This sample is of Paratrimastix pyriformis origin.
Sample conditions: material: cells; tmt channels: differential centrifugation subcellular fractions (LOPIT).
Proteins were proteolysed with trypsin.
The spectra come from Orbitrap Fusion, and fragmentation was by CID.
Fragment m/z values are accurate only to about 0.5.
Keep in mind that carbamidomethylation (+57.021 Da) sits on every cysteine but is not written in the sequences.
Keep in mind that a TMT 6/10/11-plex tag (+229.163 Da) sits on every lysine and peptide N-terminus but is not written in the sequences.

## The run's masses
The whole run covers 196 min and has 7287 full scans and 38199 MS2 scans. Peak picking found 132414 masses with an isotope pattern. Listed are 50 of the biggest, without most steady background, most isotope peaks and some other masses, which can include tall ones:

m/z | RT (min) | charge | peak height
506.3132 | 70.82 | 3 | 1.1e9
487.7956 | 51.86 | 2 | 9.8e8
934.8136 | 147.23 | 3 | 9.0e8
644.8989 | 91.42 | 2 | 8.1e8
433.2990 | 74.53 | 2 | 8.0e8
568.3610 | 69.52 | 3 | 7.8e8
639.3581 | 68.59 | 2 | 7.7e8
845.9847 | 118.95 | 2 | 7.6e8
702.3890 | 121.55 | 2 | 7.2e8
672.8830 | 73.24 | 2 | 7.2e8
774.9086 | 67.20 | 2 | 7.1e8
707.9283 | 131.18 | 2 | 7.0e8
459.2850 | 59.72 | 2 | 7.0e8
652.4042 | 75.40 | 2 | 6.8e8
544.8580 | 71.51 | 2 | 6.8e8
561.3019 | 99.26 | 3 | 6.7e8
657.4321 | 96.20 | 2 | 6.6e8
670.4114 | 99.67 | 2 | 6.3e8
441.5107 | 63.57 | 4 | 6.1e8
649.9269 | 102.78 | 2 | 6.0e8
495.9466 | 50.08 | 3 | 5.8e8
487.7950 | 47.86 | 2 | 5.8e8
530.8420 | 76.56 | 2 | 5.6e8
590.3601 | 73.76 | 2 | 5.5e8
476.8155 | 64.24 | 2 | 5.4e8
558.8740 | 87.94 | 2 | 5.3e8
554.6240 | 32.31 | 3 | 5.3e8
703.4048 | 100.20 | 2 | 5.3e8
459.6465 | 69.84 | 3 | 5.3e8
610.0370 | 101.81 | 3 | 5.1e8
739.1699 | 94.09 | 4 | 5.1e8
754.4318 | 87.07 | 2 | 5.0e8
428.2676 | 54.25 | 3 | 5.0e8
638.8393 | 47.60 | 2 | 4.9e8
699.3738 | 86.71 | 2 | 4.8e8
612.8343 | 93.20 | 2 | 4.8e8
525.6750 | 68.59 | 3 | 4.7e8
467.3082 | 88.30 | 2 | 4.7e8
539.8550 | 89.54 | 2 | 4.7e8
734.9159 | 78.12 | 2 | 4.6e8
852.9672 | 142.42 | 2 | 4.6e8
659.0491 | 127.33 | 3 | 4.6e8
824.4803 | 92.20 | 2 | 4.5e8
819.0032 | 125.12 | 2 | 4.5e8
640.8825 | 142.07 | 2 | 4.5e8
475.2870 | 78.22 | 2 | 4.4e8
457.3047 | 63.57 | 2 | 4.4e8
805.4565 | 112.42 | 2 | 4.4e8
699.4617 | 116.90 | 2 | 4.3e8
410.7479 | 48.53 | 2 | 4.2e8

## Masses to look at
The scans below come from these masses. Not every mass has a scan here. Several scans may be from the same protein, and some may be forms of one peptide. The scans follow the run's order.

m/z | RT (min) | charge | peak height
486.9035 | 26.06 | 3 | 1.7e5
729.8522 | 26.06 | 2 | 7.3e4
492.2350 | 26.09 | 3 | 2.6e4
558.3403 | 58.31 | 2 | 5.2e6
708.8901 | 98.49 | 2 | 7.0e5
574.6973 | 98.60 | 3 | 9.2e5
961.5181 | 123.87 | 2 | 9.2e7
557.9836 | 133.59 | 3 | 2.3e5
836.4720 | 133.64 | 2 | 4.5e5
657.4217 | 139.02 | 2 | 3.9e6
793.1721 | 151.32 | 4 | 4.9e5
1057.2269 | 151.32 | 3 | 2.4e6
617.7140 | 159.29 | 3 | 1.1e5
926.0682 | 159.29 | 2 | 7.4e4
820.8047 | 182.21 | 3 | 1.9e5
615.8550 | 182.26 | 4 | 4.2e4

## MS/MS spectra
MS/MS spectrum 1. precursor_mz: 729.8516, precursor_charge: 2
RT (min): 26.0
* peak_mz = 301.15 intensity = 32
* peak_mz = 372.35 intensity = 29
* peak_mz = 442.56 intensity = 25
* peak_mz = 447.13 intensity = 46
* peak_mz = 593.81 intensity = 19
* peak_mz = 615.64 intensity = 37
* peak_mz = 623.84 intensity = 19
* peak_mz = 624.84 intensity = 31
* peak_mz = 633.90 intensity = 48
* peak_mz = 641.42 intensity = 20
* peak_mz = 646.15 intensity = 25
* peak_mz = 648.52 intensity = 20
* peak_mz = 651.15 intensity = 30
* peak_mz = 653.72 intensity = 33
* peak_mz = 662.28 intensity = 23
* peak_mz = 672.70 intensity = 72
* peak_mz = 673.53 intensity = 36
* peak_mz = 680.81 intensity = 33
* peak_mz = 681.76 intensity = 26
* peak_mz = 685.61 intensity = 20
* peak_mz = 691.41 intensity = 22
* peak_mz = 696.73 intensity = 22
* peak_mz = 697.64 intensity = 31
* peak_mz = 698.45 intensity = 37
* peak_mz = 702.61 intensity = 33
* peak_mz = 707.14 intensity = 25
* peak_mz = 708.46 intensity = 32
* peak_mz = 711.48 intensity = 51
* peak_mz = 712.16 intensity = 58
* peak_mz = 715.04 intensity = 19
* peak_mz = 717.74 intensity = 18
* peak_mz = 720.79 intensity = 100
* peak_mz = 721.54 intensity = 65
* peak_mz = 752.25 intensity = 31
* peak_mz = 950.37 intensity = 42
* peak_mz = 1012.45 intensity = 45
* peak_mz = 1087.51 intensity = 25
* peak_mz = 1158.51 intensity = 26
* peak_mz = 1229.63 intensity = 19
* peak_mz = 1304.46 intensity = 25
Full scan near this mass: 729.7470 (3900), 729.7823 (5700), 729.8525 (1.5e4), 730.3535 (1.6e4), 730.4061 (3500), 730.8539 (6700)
ID: AAHNEMEANSR
Estimated probability: 0.99
Source protein: VWFA domain-containing protein (PAPYR_3525, A0ABQ8USZ3)
Peak assignments: b1 = 301.15; b2 = 372.35; y4 = 447.13; y6 = 707.14; prec-H2O++ = 720.79; b5 = 752.25; y8 = 950.37; b7 = 1012.45; y9 = 1087.51; y10 = 1158.51

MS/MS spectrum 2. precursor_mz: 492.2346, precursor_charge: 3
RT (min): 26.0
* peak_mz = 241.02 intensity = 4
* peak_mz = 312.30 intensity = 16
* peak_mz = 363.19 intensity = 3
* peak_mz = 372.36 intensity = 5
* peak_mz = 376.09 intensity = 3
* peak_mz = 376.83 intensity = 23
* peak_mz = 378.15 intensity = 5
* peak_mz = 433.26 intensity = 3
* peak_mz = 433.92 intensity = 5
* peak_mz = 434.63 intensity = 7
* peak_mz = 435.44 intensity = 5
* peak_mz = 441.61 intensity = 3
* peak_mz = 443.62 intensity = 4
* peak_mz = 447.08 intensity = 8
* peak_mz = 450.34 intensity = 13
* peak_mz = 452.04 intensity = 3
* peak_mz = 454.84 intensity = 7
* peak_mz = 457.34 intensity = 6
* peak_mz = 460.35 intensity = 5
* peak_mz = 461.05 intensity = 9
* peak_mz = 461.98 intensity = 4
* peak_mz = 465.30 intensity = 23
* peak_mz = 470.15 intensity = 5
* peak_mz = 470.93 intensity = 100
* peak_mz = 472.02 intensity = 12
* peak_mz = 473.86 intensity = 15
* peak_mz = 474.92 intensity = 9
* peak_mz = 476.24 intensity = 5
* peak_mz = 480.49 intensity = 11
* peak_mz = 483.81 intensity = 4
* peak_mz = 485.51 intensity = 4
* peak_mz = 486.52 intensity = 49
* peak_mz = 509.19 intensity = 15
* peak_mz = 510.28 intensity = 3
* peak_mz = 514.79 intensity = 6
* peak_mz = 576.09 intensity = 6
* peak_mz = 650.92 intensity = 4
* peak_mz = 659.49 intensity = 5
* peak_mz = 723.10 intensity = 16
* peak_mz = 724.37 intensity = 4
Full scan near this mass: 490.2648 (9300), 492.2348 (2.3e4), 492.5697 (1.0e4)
ID: AAHNEM[Oxidation]EANSR
Estimated probability: 0.99
Source protein: VWFA domain-containing protein (PAPYR_3525, A0ABQ8USZ3)
Peak assignments: b4++ = 312.30; y3 = 376.09; b5++ = 376.83; y4 = 447.08; b6++ = 450.34; y8++ = 483.81; prec-H2O+++ = 486.52; b3 = 509.19; b3 13C = 510.28; b7++ = 514.79; y5 = 576.09; y6 = 723.10

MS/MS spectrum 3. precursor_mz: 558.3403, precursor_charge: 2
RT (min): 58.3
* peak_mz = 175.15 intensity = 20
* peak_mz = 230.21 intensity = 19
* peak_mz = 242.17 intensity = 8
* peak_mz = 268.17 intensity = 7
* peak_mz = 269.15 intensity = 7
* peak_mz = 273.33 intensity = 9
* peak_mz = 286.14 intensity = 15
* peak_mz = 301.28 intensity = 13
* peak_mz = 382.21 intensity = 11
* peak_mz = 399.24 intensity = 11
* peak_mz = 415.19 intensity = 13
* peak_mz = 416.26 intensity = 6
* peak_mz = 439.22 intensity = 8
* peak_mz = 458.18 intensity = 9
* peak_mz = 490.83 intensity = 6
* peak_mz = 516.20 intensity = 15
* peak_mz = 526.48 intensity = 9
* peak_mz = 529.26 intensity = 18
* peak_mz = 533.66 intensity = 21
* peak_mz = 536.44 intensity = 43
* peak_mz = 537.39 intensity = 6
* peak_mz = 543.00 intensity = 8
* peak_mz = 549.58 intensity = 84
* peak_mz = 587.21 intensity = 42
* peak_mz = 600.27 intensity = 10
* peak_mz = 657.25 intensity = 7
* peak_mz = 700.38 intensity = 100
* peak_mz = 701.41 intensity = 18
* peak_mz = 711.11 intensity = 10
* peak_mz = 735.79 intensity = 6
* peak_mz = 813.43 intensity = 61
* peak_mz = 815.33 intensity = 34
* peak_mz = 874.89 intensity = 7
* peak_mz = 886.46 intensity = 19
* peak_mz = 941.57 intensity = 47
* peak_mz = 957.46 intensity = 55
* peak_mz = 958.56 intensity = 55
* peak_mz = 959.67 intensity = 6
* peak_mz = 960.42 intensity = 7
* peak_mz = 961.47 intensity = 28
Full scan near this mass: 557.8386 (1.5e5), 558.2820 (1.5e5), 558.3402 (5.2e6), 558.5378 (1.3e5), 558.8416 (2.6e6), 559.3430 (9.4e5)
ID: ANTALLQR
Estimated probability: 0.99
Source protein: VWFA domain-containing protein (PAPYR_3525, A0ABQ8USZ3)
Peak assignments: y1 = 175.15; y2-NH3 = 286.14; b1 = 301.28; y3-NH3 or y7-H2O++ = 399.24; b2 = 415.19; b3 = 516.20; y4 = 529.26; prec-H2O++ = 549.58; b4 = 587.21; y5 = 600.27; b5 = 700.38; y6 = 701.41; b6 = 813.43; y7 = 815.33; b7 = 941.57

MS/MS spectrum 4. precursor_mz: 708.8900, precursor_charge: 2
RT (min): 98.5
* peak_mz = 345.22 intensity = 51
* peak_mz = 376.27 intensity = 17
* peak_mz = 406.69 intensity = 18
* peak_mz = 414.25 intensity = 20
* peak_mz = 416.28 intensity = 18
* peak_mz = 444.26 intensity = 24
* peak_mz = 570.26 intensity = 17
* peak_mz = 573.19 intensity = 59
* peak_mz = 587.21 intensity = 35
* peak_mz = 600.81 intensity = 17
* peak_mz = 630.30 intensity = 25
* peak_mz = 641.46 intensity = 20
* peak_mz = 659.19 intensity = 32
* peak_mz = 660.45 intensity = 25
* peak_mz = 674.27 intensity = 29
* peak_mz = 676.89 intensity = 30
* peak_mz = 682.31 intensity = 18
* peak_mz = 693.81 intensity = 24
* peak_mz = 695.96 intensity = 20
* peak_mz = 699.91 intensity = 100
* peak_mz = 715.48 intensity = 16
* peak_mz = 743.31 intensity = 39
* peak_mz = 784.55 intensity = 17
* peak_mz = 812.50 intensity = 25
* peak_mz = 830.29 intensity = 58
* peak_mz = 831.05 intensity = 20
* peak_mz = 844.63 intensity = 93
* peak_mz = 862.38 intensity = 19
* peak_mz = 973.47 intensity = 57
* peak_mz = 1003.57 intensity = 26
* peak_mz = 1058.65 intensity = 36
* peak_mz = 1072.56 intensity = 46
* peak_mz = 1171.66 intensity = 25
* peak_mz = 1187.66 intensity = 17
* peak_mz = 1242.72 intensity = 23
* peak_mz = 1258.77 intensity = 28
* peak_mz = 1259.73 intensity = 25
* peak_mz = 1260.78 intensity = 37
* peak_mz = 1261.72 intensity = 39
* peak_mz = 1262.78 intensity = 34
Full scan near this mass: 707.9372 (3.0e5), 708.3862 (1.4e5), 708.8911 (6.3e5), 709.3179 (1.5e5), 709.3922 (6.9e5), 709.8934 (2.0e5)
ID: DVEGLSPMLAR
Estimated probability: 0.99
Source protein: HECT-type E3 ubiquitin transferase (PAPYR_6785, A0ABQ8ULL0)
Peak assignments: b1 = 345.22; a2 = 416.28; b2 = 444.26; y5-NH3 = 570.26; b3 = 573.19; y5 = 587.21; b4 = 630.30; y6 = 674.27; prec-H2O++ = 699.91; b5 = 743.31; b6-H2O = 812.50; b6 = 830.29; y8 = 844.63; y9 = 973.47; b8 = 1058.65; y10 = 1072.56; b9 = 1171.66; b10 = 1242.72

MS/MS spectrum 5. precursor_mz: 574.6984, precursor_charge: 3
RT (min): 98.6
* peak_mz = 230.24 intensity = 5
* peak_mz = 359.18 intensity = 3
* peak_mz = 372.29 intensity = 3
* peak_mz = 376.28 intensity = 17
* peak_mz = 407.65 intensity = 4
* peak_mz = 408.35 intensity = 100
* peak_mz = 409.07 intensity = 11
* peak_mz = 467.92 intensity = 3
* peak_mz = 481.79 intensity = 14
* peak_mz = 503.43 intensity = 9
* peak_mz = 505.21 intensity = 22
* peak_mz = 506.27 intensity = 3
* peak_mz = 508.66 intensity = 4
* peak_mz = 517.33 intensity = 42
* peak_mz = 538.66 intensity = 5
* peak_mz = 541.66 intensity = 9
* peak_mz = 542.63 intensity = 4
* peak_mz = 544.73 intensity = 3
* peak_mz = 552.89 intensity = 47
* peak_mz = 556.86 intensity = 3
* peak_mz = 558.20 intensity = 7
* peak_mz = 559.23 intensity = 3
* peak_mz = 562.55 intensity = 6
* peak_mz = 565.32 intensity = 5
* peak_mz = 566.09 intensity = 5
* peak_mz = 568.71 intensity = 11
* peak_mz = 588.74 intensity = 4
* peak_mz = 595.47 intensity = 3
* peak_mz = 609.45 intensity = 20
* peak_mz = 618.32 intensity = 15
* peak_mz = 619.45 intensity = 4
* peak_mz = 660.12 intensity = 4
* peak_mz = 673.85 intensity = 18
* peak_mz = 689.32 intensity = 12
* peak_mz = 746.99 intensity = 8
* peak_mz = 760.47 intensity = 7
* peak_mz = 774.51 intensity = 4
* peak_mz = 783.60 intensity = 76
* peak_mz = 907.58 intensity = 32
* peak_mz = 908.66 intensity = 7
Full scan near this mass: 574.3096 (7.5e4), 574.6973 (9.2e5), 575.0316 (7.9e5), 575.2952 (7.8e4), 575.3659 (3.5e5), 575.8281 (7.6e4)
ID: KLDFAALEK
Estimated probability: 0.99
Source protein: HECT-type E3 ubiquitin transferase (PAPYR_6785, A0ABQ8ULL0)
Peak assignments: y1-NH3 = 359.18; y1 = 376.28; b3++ = 408.35; b4++ = 481.79; y2 = 505.21; y2 13C = 506.27; b5++ = 517.33; b6++ = 552.89; b7++ = 609.45; y3 = 618.32; y3 13C = 619.45; b8++ = 673.85; y4 = 689.32; y5 = 760.47; y6 = 907.58; y6 13C = 908.66

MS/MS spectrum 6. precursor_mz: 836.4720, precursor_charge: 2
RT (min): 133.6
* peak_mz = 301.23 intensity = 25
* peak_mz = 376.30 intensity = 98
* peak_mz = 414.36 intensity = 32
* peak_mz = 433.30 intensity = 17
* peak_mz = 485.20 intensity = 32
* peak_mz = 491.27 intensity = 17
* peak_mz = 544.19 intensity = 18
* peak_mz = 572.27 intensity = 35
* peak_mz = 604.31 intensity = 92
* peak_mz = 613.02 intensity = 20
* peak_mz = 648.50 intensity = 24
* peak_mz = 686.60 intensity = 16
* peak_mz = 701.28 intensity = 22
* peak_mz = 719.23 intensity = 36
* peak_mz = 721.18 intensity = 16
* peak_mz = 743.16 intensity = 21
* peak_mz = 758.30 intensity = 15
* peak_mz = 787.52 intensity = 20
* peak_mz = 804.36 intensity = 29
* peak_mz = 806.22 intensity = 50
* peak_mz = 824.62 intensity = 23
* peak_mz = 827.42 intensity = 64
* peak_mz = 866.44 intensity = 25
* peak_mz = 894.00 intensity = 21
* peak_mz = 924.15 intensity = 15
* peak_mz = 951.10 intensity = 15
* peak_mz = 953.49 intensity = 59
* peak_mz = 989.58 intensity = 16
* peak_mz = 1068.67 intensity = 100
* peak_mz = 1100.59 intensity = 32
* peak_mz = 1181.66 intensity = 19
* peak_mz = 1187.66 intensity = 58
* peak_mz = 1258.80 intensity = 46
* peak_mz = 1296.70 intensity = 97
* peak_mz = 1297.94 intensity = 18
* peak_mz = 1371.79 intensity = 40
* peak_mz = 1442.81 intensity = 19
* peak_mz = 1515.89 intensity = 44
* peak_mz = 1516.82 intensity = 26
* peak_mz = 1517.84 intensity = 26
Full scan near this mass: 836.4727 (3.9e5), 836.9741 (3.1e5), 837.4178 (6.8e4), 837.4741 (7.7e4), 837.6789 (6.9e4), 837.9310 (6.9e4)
ID: AIASFFSDIDK
Estimated probability: 0.99
Source protein: HECT-type E3 ubiquitin transferase (PAPYR_6785, A0ABQ8ULL0)
Peak assignments: b1 = 301.23; y1 = 376.30; b2 = 414.36; b3 = 485.20; y2 = 491.27; a4 = 544.19; b4 = 572.27; y3 = 604.31; y10++ = 686.60; b5-H2O or y4-H2O = 701.28; y4 or b5 = 719.23; y5 = 806.22; prec-H2O++ = 827.42; b6 = 866.44; y6 = 953.49; b8 = 1068.67; y7 = 1100.59; b9 = 1181.66; y8 = 1187.66; y9 = 1258.80; b10 = 1296.70; y10 = 1371.79

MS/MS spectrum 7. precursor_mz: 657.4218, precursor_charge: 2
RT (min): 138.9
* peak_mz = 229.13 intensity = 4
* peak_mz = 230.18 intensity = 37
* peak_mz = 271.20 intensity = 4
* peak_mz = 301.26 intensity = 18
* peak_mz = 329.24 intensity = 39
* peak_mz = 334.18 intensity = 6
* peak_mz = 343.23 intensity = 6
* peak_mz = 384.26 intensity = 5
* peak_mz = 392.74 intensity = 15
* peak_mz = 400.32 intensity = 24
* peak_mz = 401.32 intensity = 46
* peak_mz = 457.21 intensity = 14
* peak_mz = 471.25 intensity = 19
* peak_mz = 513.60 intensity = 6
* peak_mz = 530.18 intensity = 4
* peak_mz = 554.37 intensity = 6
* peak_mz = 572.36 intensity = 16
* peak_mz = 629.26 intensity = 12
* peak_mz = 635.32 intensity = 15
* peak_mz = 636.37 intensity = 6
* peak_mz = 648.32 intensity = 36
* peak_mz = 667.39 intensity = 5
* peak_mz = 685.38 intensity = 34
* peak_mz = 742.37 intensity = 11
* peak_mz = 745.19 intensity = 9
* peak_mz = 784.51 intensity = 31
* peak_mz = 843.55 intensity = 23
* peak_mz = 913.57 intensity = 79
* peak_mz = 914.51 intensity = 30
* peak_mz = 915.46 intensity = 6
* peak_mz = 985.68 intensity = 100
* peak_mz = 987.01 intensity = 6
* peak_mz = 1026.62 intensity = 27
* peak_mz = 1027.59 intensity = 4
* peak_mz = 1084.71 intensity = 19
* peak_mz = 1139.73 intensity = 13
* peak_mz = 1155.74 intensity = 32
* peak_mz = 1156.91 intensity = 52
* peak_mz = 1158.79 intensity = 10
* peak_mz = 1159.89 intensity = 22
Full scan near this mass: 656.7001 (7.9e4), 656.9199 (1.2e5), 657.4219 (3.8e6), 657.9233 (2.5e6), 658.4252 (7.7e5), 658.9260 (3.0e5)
ID: VAATLVELLR
Estimated probability: 0.99
Source protein: Uncharacterized protein (PAPYR_9225, A0ABQ8UDK3)
Peak assignments: y2-NH3 = 271.20; a1 = 301.26; b1 = 329.24; y3-NH3 = 384.26; b2 = 400.32; y3 = 401.32; b3 = 471.25; y4 = 530.18; b4-H2O = 554.37; b4 = 572.36; y5 = 629.26; prec-H2O++ = 648.32; b5-H2O = 667.39; b5 = 685.38; y6 = 742.37; b6 = 784.51; y7 = 843.55; b7 = 913.57; y9 = 985.68; b8 = 1026.62; b8 13C = 1027.59; b9 = 1139.73

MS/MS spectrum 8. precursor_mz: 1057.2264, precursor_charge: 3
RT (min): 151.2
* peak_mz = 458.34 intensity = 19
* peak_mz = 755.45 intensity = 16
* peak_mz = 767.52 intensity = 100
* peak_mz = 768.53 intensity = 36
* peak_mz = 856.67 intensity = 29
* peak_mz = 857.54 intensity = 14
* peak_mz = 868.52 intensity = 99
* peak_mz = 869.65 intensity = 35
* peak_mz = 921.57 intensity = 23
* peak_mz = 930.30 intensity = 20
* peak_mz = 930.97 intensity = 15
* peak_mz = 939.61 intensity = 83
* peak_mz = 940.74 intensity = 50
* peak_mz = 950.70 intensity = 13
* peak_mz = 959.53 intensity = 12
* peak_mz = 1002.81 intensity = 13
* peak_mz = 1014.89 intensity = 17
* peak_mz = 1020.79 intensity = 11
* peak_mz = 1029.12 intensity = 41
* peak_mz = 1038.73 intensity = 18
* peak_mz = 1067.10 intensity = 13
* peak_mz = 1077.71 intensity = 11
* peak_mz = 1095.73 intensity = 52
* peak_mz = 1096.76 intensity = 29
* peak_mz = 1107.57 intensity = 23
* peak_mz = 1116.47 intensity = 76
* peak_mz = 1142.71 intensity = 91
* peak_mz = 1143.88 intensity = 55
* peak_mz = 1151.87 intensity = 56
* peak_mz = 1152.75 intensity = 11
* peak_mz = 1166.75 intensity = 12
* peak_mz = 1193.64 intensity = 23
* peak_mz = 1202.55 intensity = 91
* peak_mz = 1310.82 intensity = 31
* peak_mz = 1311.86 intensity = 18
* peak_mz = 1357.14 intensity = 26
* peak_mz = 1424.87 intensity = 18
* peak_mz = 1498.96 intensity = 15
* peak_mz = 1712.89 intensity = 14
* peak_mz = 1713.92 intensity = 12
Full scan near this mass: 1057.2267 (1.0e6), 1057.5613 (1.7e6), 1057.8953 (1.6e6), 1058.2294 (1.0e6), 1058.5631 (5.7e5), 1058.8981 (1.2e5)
ID: AINNLTDGNPANCGAFGSAGVATPLVGLLR
Estimated probability: 0.90
Source protein: Uncharacterized protein (PAPYR_9225, A0ABQ8UDK3)
Peak assignments: y4 = 458.34; b5 = 755.45; y7 = 767.52; y7 13C = 768.53; b6 or b15++ = 856.67; y8 = 868.52; y8 13C = 869.65; b16++ or y19++ = 930.30; y9 = 939.61; y9 13C = 940.74; b18++ = 1002.81; y21++ = 1014.89; y10-H2O = 1020.79; b19-H2O++ = 1029.12; y10 = 1038.73; y11-H2O = 1077.71; y11 = 1095.73; y11 13C = 1096.76; b21++ = 1116.47; b9 or b22-H2O++ = 1142.71; b22++ = 1151.87; y12 = 1166.75; b23++ = 1202.55; y14 = 1310.82; y14 13C = 1311.86; b26++ = 1357.14; b12 = 1424.87; b15 = 1712.89; b15 13C = 1713.92

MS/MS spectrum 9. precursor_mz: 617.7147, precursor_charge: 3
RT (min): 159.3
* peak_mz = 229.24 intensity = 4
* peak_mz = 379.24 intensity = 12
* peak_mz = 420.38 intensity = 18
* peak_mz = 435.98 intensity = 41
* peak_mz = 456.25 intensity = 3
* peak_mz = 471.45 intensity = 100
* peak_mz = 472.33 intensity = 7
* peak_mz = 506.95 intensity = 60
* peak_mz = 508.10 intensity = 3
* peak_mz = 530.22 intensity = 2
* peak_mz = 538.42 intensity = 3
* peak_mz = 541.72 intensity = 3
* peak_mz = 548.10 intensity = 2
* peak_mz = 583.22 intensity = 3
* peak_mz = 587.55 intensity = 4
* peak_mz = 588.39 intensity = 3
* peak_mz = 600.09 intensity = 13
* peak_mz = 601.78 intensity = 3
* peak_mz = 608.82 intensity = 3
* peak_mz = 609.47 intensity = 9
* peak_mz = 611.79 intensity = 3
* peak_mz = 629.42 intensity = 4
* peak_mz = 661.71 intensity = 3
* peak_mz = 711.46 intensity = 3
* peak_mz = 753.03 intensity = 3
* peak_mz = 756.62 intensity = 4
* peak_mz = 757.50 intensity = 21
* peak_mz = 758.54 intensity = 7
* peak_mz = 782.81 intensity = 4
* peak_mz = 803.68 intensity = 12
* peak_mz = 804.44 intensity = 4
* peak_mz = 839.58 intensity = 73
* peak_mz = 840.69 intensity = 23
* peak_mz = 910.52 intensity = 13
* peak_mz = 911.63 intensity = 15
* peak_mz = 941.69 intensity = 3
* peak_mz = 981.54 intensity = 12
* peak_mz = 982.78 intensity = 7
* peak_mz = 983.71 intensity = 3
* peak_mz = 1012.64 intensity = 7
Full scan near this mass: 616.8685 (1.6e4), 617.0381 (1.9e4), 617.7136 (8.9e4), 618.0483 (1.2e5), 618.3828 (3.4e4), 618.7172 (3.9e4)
ID: SALGAAGLAAPLVELLR
Estimated probability: 0.90
Source protein: Uncharacterized protein (PAPYR_9225, A0ABQ8UDK3)
Peak assignments: b7++ = 379.24; y7++ = 420.38; b8++ = 435.98; b9++ = 471.45; b10++ = 506.95; y4 = 530.22; y10++ = 548.10; b7 = 757.50; b7 13C = 758.54; y7 = 839.58; y7 13C = 840.69; y8 = 910.52; b9 = 941.69; y9 = 981.54; b10 = 1012.64

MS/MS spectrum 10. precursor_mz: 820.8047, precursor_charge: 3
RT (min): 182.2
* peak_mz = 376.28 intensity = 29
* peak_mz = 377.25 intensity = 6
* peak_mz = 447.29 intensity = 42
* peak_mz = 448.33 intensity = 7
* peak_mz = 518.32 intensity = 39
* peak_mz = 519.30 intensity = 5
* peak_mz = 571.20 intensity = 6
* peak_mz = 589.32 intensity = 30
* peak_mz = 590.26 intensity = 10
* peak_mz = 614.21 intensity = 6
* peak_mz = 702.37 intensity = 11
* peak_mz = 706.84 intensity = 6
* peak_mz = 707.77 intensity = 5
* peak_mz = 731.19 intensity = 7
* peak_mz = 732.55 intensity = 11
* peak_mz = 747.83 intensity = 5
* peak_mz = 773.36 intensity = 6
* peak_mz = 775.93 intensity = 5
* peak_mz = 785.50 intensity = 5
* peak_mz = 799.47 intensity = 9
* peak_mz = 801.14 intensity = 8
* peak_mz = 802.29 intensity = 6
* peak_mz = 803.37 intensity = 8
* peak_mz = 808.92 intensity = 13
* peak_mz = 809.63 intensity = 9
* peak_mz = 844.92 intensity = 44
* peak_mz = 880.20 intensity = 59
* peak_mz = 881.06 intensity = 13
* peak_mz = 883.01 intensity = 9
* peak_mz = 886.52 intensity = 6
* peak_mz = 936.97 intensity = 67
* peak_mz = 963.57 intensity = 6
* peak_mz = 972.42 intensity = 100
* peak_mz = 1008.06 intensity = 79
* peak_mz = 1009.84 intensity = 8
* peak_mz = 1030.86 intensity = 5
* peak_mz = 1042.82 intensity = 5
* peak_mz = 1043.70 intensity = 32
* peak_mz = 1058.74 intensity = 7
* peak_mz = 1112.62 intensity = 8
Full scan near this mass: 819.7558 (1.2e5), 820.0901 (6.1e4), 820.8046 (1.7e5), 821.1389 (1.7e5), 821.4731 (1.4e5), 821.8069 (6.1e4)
ID: MVILLSDGICDGIAAIAAAK
Estimated probability: 0.99
Source protein: VWFA domain-containing protein (PAPYR_3525, A0ABQ8USZ3)
Peak assignments: y1 = 376.28; y1 13C = 377.25; y2 = 447.29; y2 13C = 448.33; y3 = 518.32; y3 13C = 519.30; y4 = 589.32; y4 13C = 590.26; y5 or y12++ = 702.37; y6 = 773.36; b5 = 799.47; b13++ = 808.92; b14++ = 844.92; b15++ = 880.20; b6 = 886.52; b16++ = 936.97; b17++ = 972.42; y10-NH3 = 1112.62

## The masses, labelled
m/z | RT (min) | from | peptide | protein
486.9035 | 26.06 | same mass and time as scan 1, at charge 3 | AAHNEMEANSR | VWFA domain-containing protein (A0ABQ8USZ3)
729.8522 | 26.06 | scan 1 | AAHNEMEANSR | VWFA domain-containing protein (A0ABQ8USZ3)
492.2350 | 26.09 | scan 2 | AAHNEM[Oxidation]EANSR | VWFA domain-containing protein (A0ABQ8USZ3)
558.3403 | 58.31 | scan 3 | ANTALLQR | VWFA domain-containing protein (A0ABQ8USZ3)
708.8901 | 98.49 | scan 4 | DVEGLSPMLAR | HECT-type E3 ubiquitin transferase (A0ABQ8ULL0)
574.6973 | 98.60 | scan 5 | KLDFAALEK | HECT-type E3 ubiquitin transferase (A0ABQ8ULL0)
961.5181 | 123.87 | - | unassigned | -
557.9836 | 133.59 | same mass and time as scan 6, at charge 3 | AIASFFSDIDK | HECT-type E3 ubiquitin transferase (A0ABQ8ULL0)
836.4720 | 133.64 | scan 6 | AIASFFSDIDK | HECT-type E3 ubiquitin transferase (A0ABQ8ULL0)
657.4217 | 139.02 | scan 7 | VAATLVELLR | Uncharacterized protein (A0ABQ8UDK3)
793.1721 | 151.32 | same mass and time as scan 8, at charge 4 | AINNLTDGNPANCGAFGSAGVATPLVGLLR | Uncharacterized protein (A0ABQ8UDK3)
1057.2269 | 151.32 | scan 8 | AINNLTDGNPANCGAFGSAGVATPLVGLLR | Uncharacterized protein (A0ABQ8UDK3)
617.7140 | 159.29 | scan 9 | SALGAAGLAAPLVELLR | Uncharacterized protein (A0ABQ8UDK3)
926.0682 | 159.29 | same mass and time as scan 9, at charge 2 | SALGAAGLAAPLVELLR | Uncharacterized protein (A0ABQ8UDK3)
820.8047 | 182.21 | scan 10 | MVILLSDGICDGIAAIAAAK | VWFA domain-containing protein (A0ABQ8USZ3)
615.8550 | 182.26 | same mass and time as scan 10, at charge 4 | MVILLSDGICDGIAAIAAAK | VWFA domain-containing protein (A0ABQ8USZ3)

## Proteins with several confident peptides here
- Scans 1, 2, 3 and 10: 3 peptides of VWFA domain-containing protein (PAPYR_3525, A0ABQ8USZ3). These scans cover residues 866-876, 884-903 and 921-928 of its 1077 residues.
- Scans 4, 5 and 6: 3 peptides of HECT-type E3 ubiquitin transferase (PAPYR_6785, A0ABQ8ULL0). These scans cover residues 19-29, 536-546 and 645-653 of its 754 residues.
- Scans 7, 8 and 9: 3 peptides of Uncharacterized protein (PAPYR_9225, A0ABQ8UDK3). These scans cover residues 180-189, 306-335 and 605-621 of its 747 residues.